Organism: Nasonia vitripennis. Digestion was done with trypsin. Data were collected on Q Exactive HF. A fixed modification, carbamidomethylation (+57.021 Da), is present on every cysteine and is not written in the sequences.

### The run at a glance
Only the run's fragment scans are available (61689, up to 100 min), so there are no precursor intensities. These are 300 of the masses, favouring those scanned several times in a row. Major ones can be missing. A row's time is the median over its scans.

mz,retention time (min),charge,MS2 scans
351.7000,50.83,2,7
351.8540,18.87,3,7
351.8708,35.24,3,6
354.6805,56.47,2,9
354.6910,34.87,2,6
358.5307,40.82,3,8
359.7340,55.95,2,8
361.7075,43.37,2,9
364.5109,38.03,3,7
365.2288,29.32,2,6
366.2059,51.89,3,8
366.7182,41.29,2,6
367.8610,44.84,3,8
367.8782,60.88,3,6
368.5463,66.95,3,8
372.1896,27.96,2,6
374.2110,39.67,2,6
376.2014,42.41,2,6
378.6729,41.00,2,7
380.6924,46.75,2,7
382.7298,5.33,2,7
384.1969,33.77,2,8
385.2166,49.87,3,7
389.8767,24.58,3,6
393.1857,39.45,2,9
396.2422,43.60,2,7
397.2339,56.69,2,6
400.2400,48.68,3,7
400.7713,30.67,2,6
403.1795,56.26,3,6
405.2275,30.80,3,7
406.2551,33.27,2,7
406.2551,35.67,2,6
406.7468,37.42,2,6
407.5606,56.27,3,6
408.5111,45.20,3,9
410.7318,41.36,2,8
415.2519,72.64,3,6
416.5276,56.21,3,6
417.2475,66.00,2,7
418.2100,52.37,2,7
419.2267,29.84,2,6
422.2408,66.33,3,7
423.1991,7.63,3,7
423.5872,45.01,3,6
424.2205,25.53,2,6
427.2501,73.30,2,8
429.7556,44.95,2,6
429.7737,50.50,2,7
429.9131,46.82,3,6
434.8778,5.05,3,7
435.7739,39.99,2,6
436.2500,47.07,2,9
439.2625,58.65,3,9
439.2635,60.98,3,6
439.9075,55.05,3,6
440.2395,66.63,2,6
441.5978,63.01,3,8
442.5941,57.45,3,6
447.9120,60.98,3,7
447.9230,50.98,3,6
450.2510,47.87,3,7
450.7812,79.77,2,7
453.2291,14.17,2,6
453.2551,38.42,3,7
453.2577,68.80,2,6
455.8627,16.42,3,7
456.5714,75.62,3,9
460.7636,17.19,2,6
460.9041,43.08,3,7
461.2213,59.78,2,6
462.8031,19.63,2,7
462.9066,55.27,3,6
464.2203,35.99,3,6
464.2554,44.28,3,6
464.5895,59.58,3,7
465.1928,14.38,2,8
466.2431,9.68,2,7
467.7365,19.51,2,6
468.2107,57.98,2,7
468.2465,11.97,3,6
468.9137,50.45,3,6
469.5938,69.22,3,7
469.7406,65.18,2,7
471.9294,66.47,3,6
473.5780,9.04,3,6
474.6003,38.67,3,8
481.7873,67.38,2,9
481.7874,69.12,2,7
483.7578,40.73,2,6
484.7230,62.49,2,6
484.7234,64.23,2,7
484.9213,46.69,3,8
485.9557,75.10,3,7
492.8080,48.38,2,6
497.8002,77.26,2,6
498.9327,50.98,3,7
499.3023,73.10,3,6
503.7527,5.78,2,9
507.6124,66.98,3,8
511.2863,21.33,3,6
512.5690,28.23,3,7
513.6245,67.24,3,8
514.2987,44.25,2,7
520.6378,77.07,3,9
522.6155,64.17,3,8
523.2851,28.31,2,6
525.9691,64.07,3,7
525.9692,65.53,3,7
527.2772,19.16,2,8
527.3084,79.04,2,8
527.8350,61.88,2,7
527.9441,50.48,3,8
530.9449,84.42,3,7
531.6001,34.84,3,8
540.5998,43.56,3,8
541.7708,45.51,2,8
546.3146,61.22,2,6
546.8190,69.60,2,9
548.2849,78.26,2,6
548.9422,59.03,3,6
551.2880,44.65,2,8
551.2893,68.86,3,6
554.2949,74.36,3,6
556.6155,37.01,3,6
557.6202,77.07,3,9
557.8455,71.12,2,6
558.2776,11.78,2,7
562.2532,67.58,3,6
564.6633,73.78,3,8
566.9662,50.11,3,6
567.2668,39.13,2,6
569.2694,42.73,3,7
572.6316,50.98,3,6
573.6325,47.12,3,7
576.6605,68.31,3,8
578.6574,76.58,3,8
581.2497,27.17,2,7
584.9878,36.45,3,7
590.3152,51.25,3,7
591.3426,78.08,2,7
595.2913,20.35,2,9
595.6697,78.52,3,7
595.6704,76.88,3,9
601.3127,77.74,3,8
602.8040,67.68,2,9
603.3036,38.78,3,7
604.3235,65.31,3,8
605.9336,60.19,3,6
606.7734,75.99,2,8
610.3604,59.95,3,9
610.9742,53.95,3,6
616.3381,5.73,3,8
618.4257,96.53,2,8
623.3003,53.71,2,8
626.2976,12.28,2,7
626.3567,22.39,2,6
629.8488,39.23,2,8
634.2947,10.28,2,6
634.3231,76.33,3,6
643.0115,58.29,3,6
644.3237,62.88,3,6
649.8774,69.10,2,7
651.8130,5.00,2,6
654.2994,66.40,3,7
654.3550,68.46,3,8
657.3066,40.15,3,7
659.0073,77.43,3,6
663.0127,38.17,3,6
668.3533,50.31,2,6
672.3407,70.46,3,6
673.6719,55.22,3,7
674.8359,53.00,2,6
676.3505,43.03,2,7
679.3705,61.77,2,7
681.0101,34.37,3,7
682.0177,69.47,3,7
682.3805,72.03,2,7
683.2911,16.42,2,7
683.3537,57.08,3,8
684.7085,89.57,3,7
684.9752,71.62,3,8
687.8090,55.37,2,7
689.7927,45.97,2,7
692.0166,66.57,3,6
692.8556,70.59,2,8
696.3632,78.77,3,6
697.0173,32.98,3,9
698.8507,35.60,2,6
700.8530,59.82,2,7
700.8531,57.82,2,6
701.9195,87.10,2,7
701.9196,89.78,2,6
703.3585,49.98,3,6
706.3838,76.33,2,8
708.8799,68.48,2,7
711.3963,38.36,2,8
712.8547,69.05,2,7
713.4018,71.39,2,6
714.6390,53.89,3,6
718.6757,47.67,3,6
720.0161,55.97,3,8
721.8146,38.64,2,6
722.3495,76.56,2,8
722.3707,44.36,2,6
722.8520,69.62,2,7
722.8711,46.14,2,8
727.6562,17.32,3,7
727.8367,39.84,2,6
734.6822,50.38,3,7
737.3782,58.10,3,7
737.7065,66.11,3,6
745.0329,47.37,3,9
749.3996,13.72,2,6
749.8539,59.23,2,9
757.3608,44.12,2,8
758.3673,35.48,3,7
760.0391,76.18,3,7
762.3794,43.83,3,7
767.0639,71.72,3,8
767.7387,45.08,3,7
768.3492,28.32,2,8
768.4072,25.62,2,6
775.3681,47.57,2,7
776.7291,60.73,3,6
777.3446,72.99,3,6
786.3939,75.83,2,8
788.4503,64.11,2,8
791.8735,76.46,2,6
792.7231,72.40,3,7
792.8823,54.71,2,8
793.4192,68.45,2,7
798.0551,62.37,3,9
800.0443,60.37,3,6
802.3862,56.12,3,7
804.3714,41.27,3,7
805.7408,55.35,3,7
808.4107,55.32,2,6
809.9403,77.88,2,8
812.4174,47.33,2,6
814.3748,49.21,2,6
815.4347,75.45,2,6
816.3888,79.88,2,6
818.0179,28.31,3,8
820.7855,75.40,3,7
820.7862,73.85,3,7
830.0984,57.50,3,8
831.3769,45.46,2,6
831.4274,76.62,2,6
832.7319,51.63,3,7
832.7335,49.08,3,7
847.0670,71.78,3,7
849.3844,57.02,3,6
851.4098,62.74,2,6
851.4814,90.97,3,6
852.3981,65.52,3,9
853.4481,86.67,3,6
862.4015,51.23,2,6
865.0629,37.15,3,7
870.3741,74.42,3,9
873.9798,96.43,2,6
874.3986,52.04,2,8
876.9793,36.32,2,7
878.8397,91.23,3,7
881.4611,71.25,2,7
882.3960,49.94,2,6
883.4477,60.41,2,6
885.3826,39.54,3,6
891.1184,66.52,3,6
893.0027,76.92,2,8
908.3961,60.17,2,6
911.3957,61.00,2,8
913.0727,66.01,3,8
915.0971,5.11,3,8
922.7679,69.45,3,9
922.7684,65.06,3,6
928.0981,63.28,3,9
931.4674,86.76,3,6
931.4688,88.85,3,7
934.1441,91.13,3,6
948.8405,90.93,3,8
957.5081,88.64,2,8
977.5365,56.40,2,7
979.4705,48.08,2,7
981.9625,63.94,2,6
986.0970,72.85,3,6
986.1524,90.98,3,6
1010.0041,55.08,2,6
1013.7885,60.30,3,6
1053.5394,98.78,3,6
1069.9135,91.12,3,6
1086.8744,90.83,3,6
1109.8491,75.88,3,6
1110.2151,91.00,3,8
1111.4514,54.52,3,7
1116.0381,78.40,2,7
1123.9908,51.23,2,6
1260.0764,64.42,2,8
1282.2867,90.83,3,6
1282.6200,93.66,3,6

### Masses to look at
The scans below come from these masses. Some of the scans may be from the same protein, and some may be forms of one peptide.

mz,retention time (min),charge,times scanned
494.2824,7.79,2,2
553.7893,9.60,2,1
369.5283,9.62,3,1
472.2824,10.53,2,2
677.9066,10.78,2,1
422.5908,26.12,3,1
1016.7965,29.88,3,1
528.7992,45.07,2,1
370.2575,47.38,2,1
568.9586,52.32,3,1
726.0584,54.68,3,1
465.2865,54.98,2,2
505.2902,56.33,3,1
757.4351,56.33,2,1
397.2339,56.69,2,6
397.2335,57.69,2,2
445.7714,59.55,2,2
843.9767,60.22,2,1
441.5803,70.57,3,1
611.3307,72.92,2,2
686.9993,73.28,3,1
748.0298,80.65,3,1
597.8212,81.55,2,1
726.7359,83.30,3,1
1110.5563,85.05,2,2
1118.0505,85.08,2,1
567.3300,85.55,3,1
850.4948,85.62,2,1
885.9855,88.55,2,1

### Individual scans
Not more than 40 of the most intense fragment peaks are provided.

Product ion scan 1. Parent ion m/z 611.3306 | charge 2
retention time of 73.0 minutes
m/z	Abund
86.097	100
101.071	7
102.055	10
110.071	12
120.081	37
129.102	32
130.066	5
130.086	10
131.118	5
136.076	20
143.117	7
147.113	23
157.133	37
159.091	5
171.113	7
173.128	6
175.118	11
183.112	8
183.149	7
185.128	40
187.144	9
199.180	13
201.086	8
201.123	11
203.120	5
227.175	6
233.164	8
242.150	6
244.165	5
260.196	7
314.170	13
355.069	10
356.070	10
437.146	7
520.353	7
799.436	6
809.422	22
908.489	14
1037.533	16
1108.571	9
Fragment assignments: 147.113 y1+ | 260.196 y2+ | 520.353 y4+ | 809.422 y6+ | 908.489 y7+ | 1037.533 y8+ | 1108.571 y9+ | 185.128 b2+ | 314.170 b3+ | 129.102 y1-H2O+ | 130.086 y1-NH3+ | 157.133 a2+ | 199.180 int. LI-CO | 201.086 int. AE | 227.175 int. LI | 437.146 int. CEF | 86.097 L/I immonium | 102.055 E immonium | 120.081 F immonium
Plausible peptides:
1. LAEVCEFLIK | 0.99

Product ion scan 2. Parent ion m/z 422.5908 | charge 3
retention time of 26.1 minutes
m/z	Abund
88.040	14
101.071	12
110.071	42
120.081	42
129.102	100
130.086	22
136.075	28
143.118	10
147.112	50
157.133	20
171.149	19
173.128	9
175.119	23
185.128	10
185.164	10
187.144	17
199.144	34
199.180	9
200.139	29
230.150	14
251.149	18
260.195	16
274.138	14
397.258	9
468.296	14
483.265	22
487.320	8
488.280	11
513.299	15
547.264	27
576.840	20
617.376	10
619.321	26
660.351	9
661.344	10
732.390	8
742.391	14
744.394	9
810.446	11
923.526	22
Fragment assignments: 147.112 y1+ | 260.195 y2+ | 397.258 y3+ | 468.296 y4+ | 810.446 y7+ | 923.526 y8+ | 576.840 y10++ | 129.102 y1-H2O+ | 130.086 y1-NH3+ | 187.144 a2+ | 110.071 H immonium
Plausible peptides:
1. ITKIENVAHLK | 0.99

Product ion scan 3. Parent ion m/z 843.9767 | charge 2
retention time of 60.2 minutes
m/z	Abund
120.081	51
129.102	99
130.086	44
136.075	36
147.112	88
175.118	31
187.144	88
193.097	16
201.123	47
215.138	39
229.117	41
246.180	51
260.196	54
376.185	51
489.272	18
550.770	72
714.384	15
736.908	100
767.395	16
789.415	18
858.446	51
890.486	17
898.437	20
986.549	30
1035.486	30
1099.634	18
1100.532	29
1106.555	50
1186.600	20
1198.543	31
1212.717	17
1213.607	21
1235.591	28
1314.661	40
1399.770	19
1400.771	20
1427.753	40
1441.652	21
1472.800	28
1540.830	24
Fragment assignments: 147.112 y1+ | 260.196 y2+ | 1472.800 y12+ | 736.908 y12++ | 215.138 b2+ | 1186.600 b10+ | 1314.661 b11+ | 1427.753 b12+ | 714.384 b12++ | 1540.830 b13+ | 129.102 y1-H2O+ | 130.086 y1-NH3+ | 187.144 a2+ | 136.075 Y immonium
Plausible peptides:
1. TLPYSRPEIEQIIK | 0.90
Likely also present: DIFIYHMKDYDVK (2+), giving 229.117 b2+ | 246.180 y2+ | 376.185 b3+ | 489.272 b4+ | 767.395 y6+ | 1035.486 y8+

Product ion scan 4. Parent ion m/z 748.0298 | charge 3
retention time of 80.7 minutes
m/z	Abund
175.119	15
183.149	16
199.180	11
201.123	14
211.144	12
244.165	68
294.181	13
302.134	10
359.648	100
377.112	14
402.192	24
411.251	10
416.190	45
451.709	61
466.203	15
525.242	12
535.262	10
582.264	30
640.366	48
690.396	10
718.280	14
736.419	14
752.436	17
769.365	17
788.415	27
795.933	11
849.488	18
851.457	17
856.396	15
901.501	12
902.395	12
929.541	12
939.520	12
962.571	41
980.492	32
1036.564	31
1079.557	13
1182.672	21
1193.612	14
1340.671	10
Fragment assignments: 294.181 y2+ | 736.419 y6+ | 851.457 y7+ | 980.492 y8+ | 1079.557 y9+ | 1193.612 y10+ | 1340.671 y11+ | 466.203 b5+ | 302.134 b6++ | 718.280 b7+ | 359.648 b7++ | 416.190 b8++ | 451.709 b9++ | 525.242 b10++ | 582.264 b11++
Plausible peptides:
1. HGDGVHDIAFNVEDIDTIFK | 0.99

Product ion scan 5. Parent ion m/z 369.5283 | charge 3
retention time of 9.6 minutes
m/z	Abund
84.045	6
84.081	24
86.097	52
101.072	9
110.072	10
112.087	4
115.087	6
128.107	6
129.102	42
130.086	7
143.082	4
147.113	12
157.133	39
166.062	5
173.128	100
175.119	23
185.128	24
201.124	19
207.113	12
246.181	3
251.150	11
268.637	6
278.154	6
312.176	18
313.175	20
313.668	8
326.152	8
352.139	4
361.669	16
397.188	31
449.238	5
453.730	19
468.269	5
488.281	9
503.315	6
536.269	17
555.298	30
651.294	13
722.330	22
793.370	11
Fragment assignments: 175.119 y1+ | 312.176 y2+ | 449.238 y3+ | 536.269 y4+ | 268.637 y4++ | 651.294 y5+ | 326.152 y5++ | 722.330 y6+ | 361.669 y6++ | 793.370 y7+ | 397.188 y7++ | 453.730 y8++ | 201.124 b2+ | 173.128 a2+ | 115.087 int. AA-CO | 143.082 int. AA | 157.133 int. LA-CO | 185.128 int. LA | 86.097 L/I immonium | 110.072 H immonium | 112.087 R-NH3 immonium
Plausible peptides:
1. TVLAADSHHR | 0.99

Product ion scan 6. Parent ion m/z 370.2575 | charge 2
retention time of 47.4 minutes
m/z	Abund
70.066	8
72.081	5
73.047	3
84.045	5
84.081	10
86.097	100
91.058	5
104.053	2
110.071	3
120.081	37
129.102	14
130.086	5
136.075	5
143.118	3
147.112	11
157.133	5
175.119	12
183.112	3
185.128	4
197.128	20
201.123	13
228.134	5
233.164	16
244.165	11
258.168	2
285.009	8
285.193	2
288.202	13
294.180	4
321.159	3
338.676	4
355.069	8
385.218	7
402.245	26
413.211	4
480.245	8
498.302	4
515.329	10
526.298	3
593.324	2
Fragment assignments: 147.112 y1+ | 244.165 y2+ | 185.128 b2+ | 129.102 y1-H2O+ | 130.086 y1-NH3+ | 157.133 a2+ | 70.066 P immonium | 72.081 V immonium | 84.081 K-NH3 immonium | 86.097 L/I immonium
Plausible peptides:
1. IALVVPK | 0.90

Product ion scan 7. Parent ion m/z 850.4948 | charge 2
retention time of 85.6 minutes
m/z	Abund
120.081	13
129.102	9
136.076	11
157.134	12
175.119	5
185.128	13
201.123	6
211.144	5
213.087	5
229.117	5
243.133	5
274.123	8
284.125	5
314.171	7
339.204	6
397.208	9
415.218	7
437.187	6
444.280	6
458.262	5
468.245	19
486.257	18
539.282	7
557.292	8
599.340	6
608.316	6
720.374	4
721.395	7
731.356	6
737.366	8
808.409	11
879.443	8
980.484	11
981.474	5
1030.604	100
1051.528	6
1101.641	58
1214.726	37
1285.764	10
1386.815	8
Fragment assignments: 175.119 y1+ | 608.316 y5+ | 721.395 y6+ | 1030.604 y9+ | 1101.641 y10+ | 1214.726 y11+ | 1285.764 y12+ | 1386.815 y13+ | 185.128 b2+ | 314.171 b3+ | 415.218 b4+ | 486.257 b5+ | 599.340 b6+ | 397.208 b4-H2O+ | 468.245 b5-H2O+ | 157.134 a2+ | 458.262 a5+ | 211.144 int. PI | 243.133 int. LE | 120.081 F immonium
Plausible peptides:
1. ALETAIAPIVIFATNR | 0.99
Likely also present: LCYVALDFEQEMATAASSSSLEK (3+), giving 274.123 b2+ | 437.187 b3+ | 720.374 b6+ | 737.366 y7+ | 808.409 y8+ | 879.443 y9+ | 980.484 y10+ | 1051.528 y11+

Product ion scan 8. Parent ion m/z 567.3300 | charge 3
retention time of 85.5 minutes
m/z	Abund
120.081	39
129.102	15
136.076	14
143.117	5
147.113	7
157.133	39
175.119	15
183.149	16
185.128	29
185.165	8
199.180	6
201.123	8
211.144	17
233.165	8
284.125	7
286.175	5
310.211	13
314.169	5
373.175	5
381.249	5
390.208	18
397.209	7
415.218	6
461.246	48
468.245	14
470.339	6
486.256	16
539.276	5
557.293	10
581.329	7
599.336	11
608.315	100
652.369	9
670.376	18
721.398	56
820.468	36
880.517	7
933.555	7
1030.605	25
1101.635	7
Same neutral mass as scan 7, in a different charge state and at about the same time. Recurring here: that scan's b4+, b5+, b6+, y1+, y5+, y6+, y9+ and y10+.
Fragment assignments: 175.119 y1+ | 390.208 y3+ | 461.246 y4+ | 608.315 y5+ | 721.398 y6+ | 820.468 y7+ | 933.555 y8+ | 1030.605 y9+ | 1101.635 y10+ | 185.128 b2+ | 314.169 b3+ | 415.218 b4+ | 486.256 b5+ | 599.336 b6+ | 670.376 b7+ | 880.517 b9+ | 397.209 b4-H2O+ | 468.245 b5-H2O+ | 581.329 b6-H2O+ | 652.369 b7-H2O+ | 157.133 a2+ | 286.175 a3+ | 183.149 int. PI-CO | 211.144 int. PI | 310.211 int. PIV | 381.249 int. APIV | 120.081 F immonium
Plausible peptides:
1. ALETAIAPIVIFATNR | 0.99

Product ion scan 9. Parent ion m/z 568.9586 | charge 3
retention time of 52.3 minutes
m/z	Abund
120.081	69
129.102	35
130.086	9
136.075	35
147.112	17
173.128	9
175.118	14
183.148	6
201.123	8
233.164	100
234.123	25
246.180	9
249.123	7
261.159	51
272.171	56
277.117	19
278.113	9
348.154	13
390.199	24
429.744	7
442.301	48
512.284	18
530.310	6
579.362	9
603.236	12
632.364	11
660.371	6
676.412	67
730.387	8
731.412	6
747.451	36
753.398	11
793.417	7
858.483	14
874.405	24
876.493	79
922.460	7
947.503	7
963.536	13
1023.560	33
Fragment assignments: 147.112 y1+ | 793.417 y6+ | 922.460 y7+ | 129.102 y1-H2O+ | 130.086 y1-NH3+ | 660.371 y5-H2O+ | 120.081 F immonium
Plausible peptides:
1. NPTNTAALEDFDRIK | 0.60

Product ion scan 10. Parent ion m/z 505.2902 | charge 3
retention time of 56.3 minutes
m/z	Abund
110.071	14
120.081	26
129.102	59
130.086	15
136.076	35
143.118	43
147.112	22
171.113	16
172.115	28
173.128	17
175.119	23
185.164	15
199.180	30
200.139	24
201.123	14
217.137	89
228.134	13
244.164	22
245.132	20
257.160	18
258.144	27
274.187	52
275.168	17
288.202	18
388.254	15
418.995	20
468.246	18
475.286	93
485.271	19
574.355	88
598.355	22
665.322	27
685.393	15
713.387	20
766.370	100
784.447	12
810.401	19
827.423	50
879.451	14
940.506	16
Fragment assignments: 147.112 y1+ | 275.168 y2+ | 388.254 y3+ | 475.286 y4+ | 574.355 y5+ | 485.271 b4+ | 598.355 b5+ | 713.387 b6+ | 827.423 b7+ | 940.506 b8+ | 129.102 y1-H2O+ | 130.086 y1-NH3+ | 257.160 y2-H2O+ | 258.144 y2-NH3+ | 784.447 y7-NH3+ | 468.246 b4-NH3+ | 810.401 b7-NH3+
Plausible peptides:
1. KIENLDNLVSLQK | 0.99

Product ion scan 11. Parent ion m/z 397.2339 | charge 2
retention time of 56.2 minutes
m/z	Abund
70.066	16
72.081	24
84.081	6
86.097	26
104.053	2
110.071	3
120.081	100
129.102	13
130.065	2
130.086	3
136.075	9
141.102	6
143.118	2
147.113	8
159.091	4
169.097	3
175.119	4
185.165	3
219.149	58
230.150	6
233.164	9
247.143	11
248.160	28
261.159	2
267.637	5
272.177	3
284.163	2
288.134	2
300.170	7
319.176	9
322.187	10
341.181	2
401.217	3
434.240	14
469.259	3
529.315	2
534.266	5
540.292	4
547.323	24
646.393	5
Fragment assignments: 147.113 y1+ | 261.159 y2+ | 547.323 y5+ | 646.393 y6+ | 247.143 b2+ | 129.102 y1-H2O+ | 130.086 y1-NH3+ | 401.217 y4-H2O+ | 529.315 y5-H2O+ | 219.149 a2+ | 72.081 V immonium | 84.081 K-NH3 immonium | 120.081 F immonium
Plausible peptides:
1. FVKASNK | 0.60

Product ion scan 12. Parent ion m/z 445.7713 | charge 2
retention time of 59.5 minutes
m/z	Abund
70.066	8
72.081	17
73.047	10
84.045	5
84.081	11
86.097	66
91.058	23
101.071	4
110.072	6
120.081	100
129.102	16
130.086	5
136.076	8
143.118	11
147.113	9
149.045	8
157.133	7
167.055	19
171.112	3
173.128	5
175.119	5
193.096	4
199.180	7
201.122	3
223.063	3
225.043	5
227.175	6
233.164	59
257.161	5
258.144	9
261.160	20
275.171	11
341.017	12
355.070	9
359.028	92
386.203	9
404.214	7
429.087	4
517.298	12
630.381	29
Fragment assignments: 147.113 y1+ | 275.171 y2+ | 404.214 y3+ | 517.298 y4+ | 630.381 y5+ | 261.160 b2+ | 129.102 y1-H2O+ | 130.086 y1-NH3+ | 257.161 y2-H2O+ | 258.144 y2-NH3+ | 386.203 y3-H2O+ | 233.164 a2+ | 199.180 int. LL-CO | 227.175 int. LL | 84.045 E-H2O immonium | 84.081 K-NH3 immonium | 86.097 L/I immonium | 101.071 Q immonium | 120.081 F immonium
Plausible peptides:
1. FLLLEQK | 0.99

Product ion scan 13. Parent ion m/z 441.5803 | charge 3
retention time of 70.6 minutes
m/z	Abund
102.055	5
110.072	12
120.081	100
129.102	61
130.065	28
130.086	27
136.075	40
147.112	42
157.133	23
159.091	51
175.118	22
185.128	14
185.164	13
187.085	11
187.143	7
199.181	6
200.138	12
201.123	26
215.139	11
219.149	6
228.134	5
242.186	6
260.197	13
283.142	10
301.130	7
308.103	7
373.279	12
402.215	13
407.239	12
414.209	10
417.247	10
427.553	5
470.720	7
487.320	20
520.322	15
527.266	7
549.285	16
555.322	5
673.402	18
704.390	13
Fragment assignments: 147.112 y1+ | 260.197 y2+ | 373.279 y3+ | 187.143 y3++ | 487.320 y4+ | 673.402 y5+ | 242.186 b2+ | 402.215 b3+ | 549.285 b4+ | 129.102 y1-H2O+ | 130.086 y1-NH3+ | 200.138 int. NL-CO | 228.134 int. NL | 301.130 int. WN | 308.103 int. CF | 120.081 F immonium | 159.091 W immonium
Plausible peptides:
1. KLCFTWNLIK | 0.99

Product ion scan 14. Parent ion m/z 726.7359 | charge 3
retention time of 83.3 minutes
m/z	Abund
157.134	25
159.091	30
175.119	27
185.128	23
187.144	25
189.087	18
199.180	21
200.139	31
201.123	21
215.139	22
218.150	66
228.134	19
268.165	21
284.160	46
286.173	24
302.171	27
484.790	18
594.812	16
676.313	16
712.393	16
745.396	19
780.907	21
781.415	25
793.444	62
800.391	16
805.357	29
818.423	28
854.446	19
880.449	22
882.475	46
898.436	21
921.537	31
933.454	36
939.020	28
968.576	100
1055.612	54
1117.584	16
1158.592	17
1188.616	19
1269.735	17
Fragment assignments: 218.150 y2+ | 793.444 y7+ | 921.537 y8+ | 818.423 y14++ | 882.475 y15++ | 939.020 y16++ | 189.087 b2+ | 302.171 b3+ | 1158.592 b10+ | 200.139 y2-H2O+ | 201.123 y2-NH3+ | 745.396 y13-NH3++ | 284.160 b3-H2O+
Plausible peptides:
1. TSILKEDIEEVKSLFLDAK | 0.90
Likely also present: AITLSPELAALVGAK (2+), giving 185.128 b2+ | 286.173 b3+ | 968.576 y10+ | 1055.612 y11+ | 1269.735 y13+

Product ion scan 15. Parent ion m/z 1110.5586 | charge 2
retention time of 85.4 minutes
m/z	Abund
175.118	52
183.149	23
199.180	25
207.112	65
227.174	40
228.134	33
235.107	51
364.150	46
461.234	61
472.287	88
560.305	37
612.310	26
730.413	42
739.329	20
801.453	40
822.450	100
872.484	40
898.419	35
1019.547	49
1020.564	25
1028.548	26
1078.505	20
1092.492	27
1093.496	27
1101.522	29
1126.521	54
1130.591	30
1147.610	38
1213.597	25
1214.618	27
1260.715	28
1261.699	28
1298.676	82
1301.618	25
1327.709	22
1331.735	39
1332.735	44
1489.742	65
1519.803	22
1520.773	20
Fragment assignments: 461.234 y4+ | 560.305 y5+ | 730.413 y7+ | 801.453 y8+ | 872.484 y9+ | 1019.547 y10+ | 1147.610 y11+ | 1260.715 y12+ | 1331.735 y13+ | 1519.803 y15+ | 228.134 b3+ | 1130.591 y11-NH3+ | 739.329 b8-H2O+ | 1101.522 prec-NH3++ | 1332.735 y13+ iso1
Plausible peptides:
1. GLGLDEN(deam)GMAIQFAAGLVGQEK via the M+1 peak | 0.80
2. GLGLDENGMAIQFAAGLVGQEK via the M+2 peak | 0.05
A deamidated peptide is hard to tell from a heavier isotope of the unmodified one.

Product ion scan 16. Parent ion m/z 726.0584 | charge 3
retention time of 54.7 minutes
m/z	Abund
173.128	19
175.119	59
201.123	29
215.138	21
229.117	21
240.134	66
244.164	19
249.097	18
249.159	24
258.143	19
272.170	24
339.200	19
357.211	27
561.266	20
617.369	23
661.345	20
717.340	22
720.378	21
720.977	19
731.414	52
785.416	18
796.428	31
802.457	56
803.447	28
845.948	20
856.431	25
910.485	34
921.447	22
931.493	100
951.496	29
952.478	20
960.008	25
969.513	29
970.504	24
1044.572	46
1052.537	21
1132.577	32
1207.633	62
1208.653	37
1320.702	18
Fragment assignments: 175.119 y1+ | 617.369 y6+ | 731.414 y7+ | 802.457 y8+ | 931.493 y9+ | 1044.572 y10+ | 1207.633 y11+ | 1320.702 y12+ | 796.428 y15++ | 845.948 y16++ | 910.485 y17++ | 960.008 y18++ | 258.143 b2+ | 357.211 b3+ | 856.431 b8+ | 969.513 b9+ | 1132.577 b10+ | 785.416 y8-NH3+ | 240.134 b2-H2O+ | 339.200 b3-H2O+ | 951.496 b9-H2O+ | 952.478 b9-NH3+ | 720.378 prec-NH3+++ | 201.123 int. VE-CO | 229.117 int. VE
Plausible peptides:
1. EKVEVGDVIYIEANSGAVKR | 0.99

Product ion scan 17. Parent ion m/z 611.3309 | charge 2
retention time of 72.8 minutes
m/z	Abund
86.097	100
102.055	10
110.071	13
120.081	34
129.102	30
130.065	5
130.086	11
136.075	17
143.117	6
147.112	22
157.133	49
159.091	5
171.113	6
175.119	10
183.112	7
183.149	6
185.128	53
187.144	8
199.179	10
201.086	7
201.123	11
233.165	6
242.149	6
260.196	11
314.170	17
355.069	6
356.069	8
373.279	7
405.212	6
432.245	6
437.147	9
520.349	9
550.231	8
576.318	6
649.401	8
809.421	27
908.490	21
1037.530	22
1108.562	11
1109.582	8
Same precursor as scan 1 and at about the same time. The peaks in common include that scan's b3+, y1+, y2+, y4+, y6+, y7+, y8+ and y9+.
Fragment assignments: 147.112 y1+ | 260.196 y2+ | 373.279 y3+ | 520.349 y4+ | 809.421 y6+ | 405.212 y6++ | 908.490 y7+ | 1037.530 y8+ | 1108.562 y9+ | 185.128 b2+ | 314.170 b3+ | 129.102 y1-H2O+ | 130.086 y1-NH3+ | 157.133 a2+ | 201.086 int. AE | 437.147 int. CEF | 550.231 int. CEFL | 86.097 L/I immonium | 102.055 E immonium | 120.081 F immonium
Plausible peptides:
1. LAEVCEFLIK | 0.99

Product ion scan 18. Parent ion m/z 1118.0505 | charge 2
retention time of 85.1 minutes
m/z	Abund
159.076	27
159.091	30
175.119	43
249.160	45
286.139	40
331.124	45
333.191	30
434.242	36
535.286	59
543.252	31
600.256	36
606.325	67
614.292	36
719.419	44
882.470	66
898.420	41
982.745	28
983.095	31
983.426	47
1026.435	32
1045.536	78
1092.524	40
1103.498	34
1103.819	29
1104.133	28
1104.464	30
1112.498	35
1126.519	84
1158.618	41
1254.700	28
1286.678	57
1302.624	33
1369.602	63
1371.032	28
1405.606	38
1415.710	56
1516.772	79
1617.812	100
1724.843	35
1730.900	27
Fragment assignments: 333.191 y2+ | 434.242 y3+ | 535.286 y4+ | 606.325 y5+ | 882.470 y7+ | 1045.536 y8+ | 1158.618 y9+ | 1286.678 y10+ | 1415.710 y11+ | 1516.772 y12+ | 1617.812 y13+ | 1730.900 y14+ | 159.076 b2+ | 331.124 b4+ | 600.256 b7-H2O+ | 159.091 W immonium
Plausible peptides:
1. SAGDSSLTTEQLYYLATTWK | 0.90

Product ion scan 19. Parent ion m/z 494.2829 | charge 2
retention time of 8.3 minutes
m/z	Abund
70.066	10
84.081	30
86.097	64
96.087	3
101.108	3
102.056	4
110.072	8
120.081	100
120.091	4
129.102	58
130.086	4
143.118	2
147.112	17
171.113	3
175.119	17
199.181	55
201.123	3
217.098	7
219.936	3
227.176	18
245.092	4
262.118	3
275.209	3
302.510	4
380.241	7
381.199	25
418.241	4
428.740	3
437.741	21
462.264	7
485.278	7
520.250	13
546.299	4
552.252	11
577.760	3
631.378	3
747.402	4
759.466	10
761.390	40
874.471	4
Fragment assignments: 175.119 y1+ | 418.241 y3+ | 546.299 y4+ | 761.390 y6+ | 381.199 y6++ | 874.471 y7+ | 437.741 y7++ | 227.176 b2+ | 428.740 y7-H2O++ | 199.181 a2+ | 485.278 prec-H2O++ | 201.123 int. LS | 84.081 K-NH3 immonium | 86.097 L/I immonium | 101.108 K immonium
Plausible peptides:
1. ILSQQKDR | 0.98

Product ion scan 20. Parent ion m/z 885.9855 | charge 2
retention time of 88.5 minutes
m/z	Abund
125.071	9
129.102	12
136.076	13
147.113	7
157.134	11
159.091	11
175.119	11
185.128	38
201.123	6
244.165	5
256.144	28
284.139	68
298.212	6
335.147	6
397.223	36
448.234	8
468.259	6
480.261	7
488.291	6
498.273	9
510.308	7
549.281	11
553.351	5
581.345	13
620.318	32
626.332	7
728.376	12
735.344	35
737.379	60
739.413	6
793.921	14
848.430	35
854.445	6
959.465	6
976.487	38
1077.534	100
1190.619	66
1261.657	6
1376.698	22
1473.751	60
Fragment assignments: 175.119 y1+ | 335.147 y2+ | 448.234 y3+ | 549.281 y4+ | 620.318 y5+ | 735.344 y6+ | 848.430 y7+ | 976.487 y8+ | 1077.534 y9+ | 1190.619 y10+ | 1376.698 y11+ | 1473.751 y12+ | 737.379 y12++ | 793.921 y13++ | 185.128 b2+ | 298.212 b3+ | 581.345 b5+ | 959.465 y8-NH3+ | 728.376 y12-H2O++ | 157.134 a2+ | 553.351 a5+ | 256.144 int. PW-CO | 284.139 int. PW | 397.223 int. LPW | 468.259 int. ALPW | 498.273 int. PWLT | 510.308 int. LPWL | 626.332 int. PWLTQ | 739.413 int. PWLTQL | 159.091 W immonium
Plausible peptides:
1. LALPWLTQLDATLCR | 0.99

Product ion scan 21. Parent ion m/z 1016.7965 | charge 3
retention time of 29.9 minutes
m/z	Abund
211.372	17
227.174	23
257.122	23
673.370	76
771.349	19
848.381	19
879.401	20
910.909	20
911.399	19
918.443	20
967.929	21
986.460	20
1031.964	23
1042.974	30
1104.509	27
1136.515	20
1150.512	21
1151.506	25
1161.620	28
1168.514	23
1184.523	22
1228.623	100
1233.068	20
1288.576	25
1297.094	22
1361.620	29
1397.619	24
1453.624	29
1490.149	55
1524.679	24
Fragment assignments: no ion series assigned
Plausible peptides: no confident match

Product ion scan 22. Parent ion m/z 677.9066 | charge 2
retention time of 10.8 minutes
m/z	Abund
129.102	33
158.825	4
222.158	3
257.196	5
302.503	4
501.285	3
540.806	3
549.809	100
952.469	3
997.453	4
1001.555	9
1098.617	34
Fragment assignments: 1001.555 y9+ | 501.285 y9++ | 1098.617 y10+ | 549.809 y10++ | 257.196 b2+ | 129.102 y1-H2O+ | 540.806 y10-H2O++
Plausible peptides:
1. KKPPLTSQQTVK | 0.60

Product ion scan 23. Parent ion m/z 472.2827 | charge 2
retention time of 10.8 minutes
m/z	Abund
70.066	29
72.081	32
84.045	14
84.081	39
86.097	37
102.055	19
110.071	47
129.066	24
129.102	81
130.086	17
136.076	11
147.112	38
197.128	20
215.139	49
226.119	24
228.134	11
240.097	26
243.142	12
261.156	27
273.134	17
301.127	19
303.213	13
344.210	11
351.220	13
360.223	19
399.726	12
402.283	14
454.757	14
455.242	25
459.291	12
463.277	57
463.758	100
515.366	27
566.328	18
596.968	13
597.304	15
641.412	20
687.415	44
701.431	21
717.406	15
Fragment assignments: 147.112 y1+ | 261.156 y2+ | 360.223 y3+ | 459.291 y4+ | 701.431 y6+ | 351.220 y6++ | 243.142 b4++ | 129.102 y1-H2O+ | 130.086 y1-NH3+ | 566.328 b5-H2O+ | 102.055 a1+ | 215.139 a2+ | 463.277 prec-H2O++ | 72.081 V immonium | 84.045 E-H2O immonium | 84.081 K-NH3 immonium | 86.097 L/I immonium
Plausible peptides:
1. EINKVVNK | 0.99

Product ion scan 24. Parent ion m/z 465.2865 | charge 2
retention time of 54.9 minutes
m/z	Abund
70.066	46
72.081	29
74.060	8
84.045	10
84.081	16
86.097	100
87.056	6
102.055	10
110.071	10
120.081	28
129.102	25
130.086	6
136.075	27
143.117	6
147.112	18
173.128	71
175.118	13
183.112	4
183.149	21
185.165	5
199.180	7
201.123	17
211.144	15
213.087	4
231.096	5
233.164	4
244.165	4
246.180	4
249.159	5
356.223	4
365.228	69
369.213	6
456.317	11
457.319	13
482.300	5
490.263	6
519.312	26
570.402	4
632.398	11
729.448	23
Fragment assignments: 147.112 y1+ | 519.312 y5+ | 632.398 y6+ | 729.448 y7+ | 365.228 y7++ | 201.123 b2+ | 129.102 y1-H2O+ | 130.086 y1-NH3+ | 356.223 y7-H2O++ | 183.112 b2-H2O+ | 173.128 a2+ | 183.149 int. LP-CO | 211.144 int. LP | 369.213 int. PLSA | 482.300 int. PLSAL | 70.066 P immonium | 74.060 T immonium | 84.081 K-NH3 immonium | 86.097 L/I immonium
Plausible peptides:
1. SLPLSALTK | 0.99

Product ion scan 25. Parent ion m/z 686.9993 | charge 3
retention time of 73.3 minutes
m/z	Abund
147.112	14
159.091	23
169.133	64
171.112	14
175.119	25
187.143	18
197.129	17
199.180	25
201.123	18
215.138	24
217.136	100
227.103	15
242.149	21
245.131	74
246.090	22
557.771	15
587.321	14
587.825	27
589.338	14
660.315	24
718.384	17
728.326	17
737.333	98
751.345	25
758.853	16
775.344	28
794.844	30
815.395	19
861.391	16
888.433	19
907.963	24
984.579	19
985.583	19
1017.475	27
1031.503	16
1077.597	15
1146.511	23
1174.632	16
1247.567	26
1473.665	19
Fragment assignments: 175.119 y1+ | 660.315 y5+ | 775.344 y6+ | 888.433 y7+ | 1017.475 y8+ | 1146.511 y9+ | 1247.567 y10+ | 1473.665 y12+ | 737.333 y12++ | 794.844 y13++ | 245.131 b2+ | 728.326 y12-H2O++ | 217.136 a2+ | 227.103 int. PE
Plausible peptides:
1. IMIIDPETEELDFNHSR | 0.99

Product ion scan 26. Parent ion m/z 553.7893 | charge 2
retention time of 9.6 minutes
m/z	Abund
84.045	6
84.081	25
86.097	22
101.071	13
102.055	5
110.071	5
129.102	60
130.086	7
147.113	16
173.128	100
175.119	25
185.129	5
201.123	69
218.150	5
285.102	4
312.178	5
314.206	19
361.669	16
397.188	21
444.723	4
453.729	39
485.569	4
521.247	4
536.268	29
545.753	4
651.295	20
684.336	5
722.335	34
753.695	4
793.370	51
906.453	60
The same neutral mass as scan 5, in a different charge state and at about the same time. Recurring here: that scan's y2+, y4+, y5+, y6+, y6++, y7+, y7++ and y8++.
Fragment assignments: 175.119 y1+ | 312.178 y2+ | 536.268 y4+ | 651.295 y5+ | 722.335 y6+ | 361.669 y6++ | 793.370 y7+ | 397.188 y7++ | 906.453 y8+ | 453.729 y8++ | 201.123 b2+ | 314.206 b3+ | 444.723 y8-H2O++ | 173.128 a2+ | 185.129 int. LA | 86.097 L/I immonium | 110.071 H immonium
Plausible peptides:
1. TVLAADSHHR | 0.99

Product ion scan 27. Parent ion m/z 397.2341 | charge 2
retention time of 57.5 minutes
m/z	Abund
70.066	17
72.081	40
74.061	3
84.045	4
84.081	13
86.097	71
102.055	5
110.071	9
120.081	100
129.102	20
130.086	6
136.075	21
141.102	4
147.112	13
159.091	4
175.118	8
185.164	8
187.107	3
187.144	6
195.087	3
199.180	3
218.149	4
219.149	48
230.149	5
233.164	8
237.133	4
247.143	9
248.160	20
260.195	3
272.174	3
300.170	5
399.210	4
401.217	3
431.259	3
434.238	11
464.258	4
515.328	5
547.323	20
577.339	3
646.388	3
Fragment assignments: 147.112 y1+ | 547.323 y5+ | 646.388 y6+ | 247.143 b2+ | 129.102 y1-H2O+ | 130.086 y1-NH3+ | 401.217 y4-H2O+ | 219.149 a2+ | 72.081 V immonium | 84.081 K-NH3 immonium | 120.081 F immonium
Plausible peptides:
1. FVKASNK | 0.30

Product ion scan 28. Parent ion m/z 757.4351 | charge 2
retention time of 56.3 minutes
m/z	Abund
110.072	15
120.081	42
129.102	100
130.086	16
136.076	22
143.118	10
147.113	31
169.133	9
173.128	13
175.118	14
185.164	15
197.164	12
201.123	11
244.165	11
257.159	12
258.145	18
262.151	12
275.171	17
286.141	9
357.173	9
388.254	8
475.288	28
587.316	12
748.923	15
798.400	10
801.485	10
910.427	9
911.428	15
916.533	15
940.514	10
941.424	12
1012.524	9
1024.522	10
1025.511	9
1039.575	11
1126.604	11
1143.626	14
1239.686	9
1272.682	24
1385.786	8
Same neutral mass as scan 10, at another charge and at about the same time. Shared peaks include that scan's b8+, y1+, y2+, y3+ and y4+.
Fragment assignments: 147.113 y1+ | 275.171 y2+ | 388.254 y3+ | 475.288 y4+ | 801.485 y7+ | 1143.626 y10+ | 1272.682 y11+ | 1385.786 y12+ | 940.514 b8+ | 1039.575 b9+ | 1126.604 b10+ | 1239.686 b11+ | 129.102 y1-H2O+ | 130.086 y1-NH3+ | 257.159 y2-H2O+ | 258.145 y2-NH3+ | 748.923 prec-NH3++ | 357.173 int. IEN
Plausible peptides:
1. KIENLDNLVSLQK | 0.99

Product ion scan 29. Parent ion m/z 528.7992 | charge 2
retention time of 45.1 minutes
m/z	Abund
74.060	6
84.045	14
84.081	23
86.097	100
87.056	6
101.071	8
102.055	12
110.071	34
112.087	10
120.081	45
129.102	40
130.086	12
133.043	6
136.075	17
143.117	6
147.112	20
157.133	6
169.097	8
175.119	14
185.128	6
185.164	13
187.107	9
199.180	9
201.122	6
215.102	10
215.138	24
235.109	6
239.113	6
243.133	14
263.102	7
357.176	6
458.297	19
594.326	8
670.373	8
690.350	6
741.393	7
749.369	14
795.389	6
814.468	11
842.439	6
Fragment assignments: 147.112 y1+ | 458.297 y4+ | 814.468 y7+ | 243.133 b2+ | 357.176 b3+ | 129.102 y1-H2O+ | 130.086 y1-NH3+ | 215.138 a2+ | 74.060 T immonium | 84.045 E-H2O immonium | 84.081 K-NH3 immonium | 86.097 L/I immonium | 87.056 N immonium | 102.055 E immonium
Plausible peptides:
1. LENLEPLTK | 0.99

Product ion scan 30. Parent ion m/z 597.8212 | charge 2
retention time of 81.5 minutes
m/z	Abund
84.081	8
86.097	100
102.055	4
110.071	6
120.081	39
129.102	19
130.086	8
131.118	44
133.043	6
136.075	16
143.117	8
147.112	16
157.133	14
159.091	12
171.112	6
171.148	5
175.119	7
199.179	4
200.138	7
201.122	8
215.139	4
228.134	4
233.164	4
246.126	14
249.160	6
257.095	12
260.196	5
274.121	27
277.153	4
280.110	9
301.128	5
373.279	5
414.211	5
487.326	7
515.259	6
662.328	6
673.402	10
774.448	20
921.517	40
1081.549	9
Against scan 13, the neutral mass is about 128.09 Da lighter. Shared peaks include that scan's y1+, y2+, y3+, y4+ and y5+. Moved by the same mass: scan 13's b3+ to 274.121 (b2+ here).
Fragment assignments: 147.112 y1+ | 260.196 y2+ | 373.279 y3+ | 487.326 y4+ | 673.402 y5+ | 774.448 y6+ | 921.517 y7+ | 1081.549 y8+ | 274.121 b2+ | 129.102 y1-H2O+ | 130.086 y1-NH3+ | 246.126 a2+ | 200.138 int. NL-CO | 228.134 int. NL | 301.128 int. WN | 414.211 int. WNL | 515.259 int. TWNL | 84.081 K-NH3 immonium | 86.097 L/I immonium | 120.081 F immonium | 133.043 C(cam) immonium | 159.091 W immonium
Plausible peptides:
1. LCFTWNLIK | 0.99

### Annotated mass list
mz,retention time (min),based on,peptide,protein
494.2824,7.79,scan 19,ILSQQKDR,RuvB-like helicase (A0A7M7QZV2)
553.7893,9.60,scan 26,TVLAADSHHR,CTLH domain-containing protein (A0A7M7Q1A2)
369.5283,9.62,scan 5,TVLAADSHHR,CTLH domain-containing protein (A0A7M7Q1A2)
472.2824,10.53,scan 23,EINKVVNK,RuvB-like helicase (A0A7M7QZV2)
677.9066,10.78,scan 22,KKPPLTSQQTVK (uncertain),"Dolichyl-diphosphooligosaccharide--protein glycosyltransferase subunit 2 (A0A7M7G6W1), if the peptide is right"
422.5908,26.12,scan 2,ITKIENVAHLK,Dynein axonemal assembly factor 1 homolog (A0A7M7H1I1)
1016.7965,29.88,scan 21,unassigned,-
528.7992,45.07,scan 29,LENLEPLTK,Dynein axonemal assembly factor 1 homolog (A0A7M7H1I1)
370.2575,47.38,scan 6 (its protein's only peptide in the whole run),IALVVPK,Uncharacterized protein (A0A7M7GFT3) (rests on one peptide)
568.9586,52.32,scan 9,NPTNTAALEDFDRIK (uncertain),"cAMP-dependent protein kinase (A0A7M6UG35), if the peptide is right"
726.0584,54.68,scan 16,EKVEVGDVIYIEANSGAVKR,RuvB-like helicase (A0A7M7QZV2)
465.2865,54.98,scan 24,SLPLSALTK,Dolichyl-diphosphooligosaccharide--protein glycosyltransferase subunit 2 (A0A7M7G6W1)
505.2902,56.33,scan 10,KIENLDNLVSLQK,Dynein axonemal assembly factor 1 homolog (A0A7M7H1I1)
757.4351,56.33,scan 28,KIENLDNLVSLQK,Dynein axonemal assembly factor 1 homolog (A0A7M7H1I1)
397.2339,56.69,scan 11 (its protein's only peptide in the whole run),FVKASNK (uncertain),"Uncharacterized protein (A0A7M7QHK9), if the peptide is right (rests on one peptide)"
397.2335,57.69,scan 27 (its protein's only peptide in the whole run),FVKASNK (only a guess),"Uncharacterized protein (A0A7M7QHK9), if the peptide is right (rests on one peptide)"
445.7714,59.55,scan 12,FLLLEQK,CTLH domain-containing protein (A0A7M7Q1A2)
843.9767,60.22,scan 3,TLPYSRPEIEQIIK,RuvB-like helicase (A0A7M7QZV2)
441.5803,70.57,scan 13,KLCFTWNLIK,Dynein axonemal assembly factor 1 homolog (A0A7M7H1I1)
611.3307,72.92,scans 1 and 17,LAEVCEFLIK,Dolichyl-diphosphooligosaccharide--protein glycosyltransferase subunit 2 (A0A7M7G6W1)
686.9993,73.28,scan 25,IMIIDPETEELDFNHSR,Dynein axonemal assembly factor 1 homolog (A0A7M7H1I1)
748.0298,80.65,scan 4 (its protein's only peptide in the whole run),HGDGVHDIAFNVEDIDTIFK,4-hydroxyphenylpyruvate dioxygenase (A0A7M7LR21) (rests on one peptide)
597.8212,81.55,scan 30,LCFTWNLIK,Dynein axonemal assembly factor 1 homolog (A0A7M7H1I1)
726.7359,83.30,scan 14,TSILKEDIEEVKSLFLDAK,RuvB-like helicase (A0A7M7QZV2)
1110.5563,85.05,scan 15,GLGLDEN(deam)GMAIQFAAGLVGQEK via the M+1 peak (uncertain),RuvB-like helicase (A0A7M7QZV2)
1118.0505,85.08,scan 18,SAGDSSLTTEQLYYLATTWK,Dolichyl-diphosphooligosaccharide--protein glycosyltransferase subunit 2 (A0A7M7G6W1)
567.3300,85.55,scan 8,ALETAIAPIVIFATNR,RuvB-like helicase (A0A7M7QZV2)
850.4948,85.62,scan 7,ALETAIAPIVIFATNR,RuvB-like helicase (A0A7M7QZV2)
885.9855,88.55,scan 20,LALPWLTQLDATLCR,Dynein axonemal assembly factor 1 homolog (A0A7M7H1I1)

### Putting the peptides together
- Scans 1, 17, 18 and 24: 3 peptides of Dolichyl-diphosphooligosaccharide--protein glycosyltransferase subunit 2 (A0A7M7G6W1). These scans cover residues 72-101 and 110-118 of its 650 residues. Scan 22 may belong here too.
- Scans 2, 10, 13, 20, 25, 28, 29 and 30: 7 peptides of Dynein axonemal assembly factor 1 homolog (100117790, A0A7M7H1I1). These scans cover residues 30-46, 50-58, 61-70, 115-127, 135-145 and 304-318 of its 318 residues.
- Scans 3, 7, 8, 14, 15, 16, 19 and 23: 7 peptides of RuvB-like helicase (A0A7M7QZV2). These scans cover residues 23-44, 183-202, 278-285, 318-333, 363-376, 423-441 and 446-453 of its 456 residues.
- Scans 5, 12 and 26: 2 peptides of CTLH domain-containing protein (A0A7M7Q1A2). These scans cover residues 144-150 and 432-441 of its 599 residues.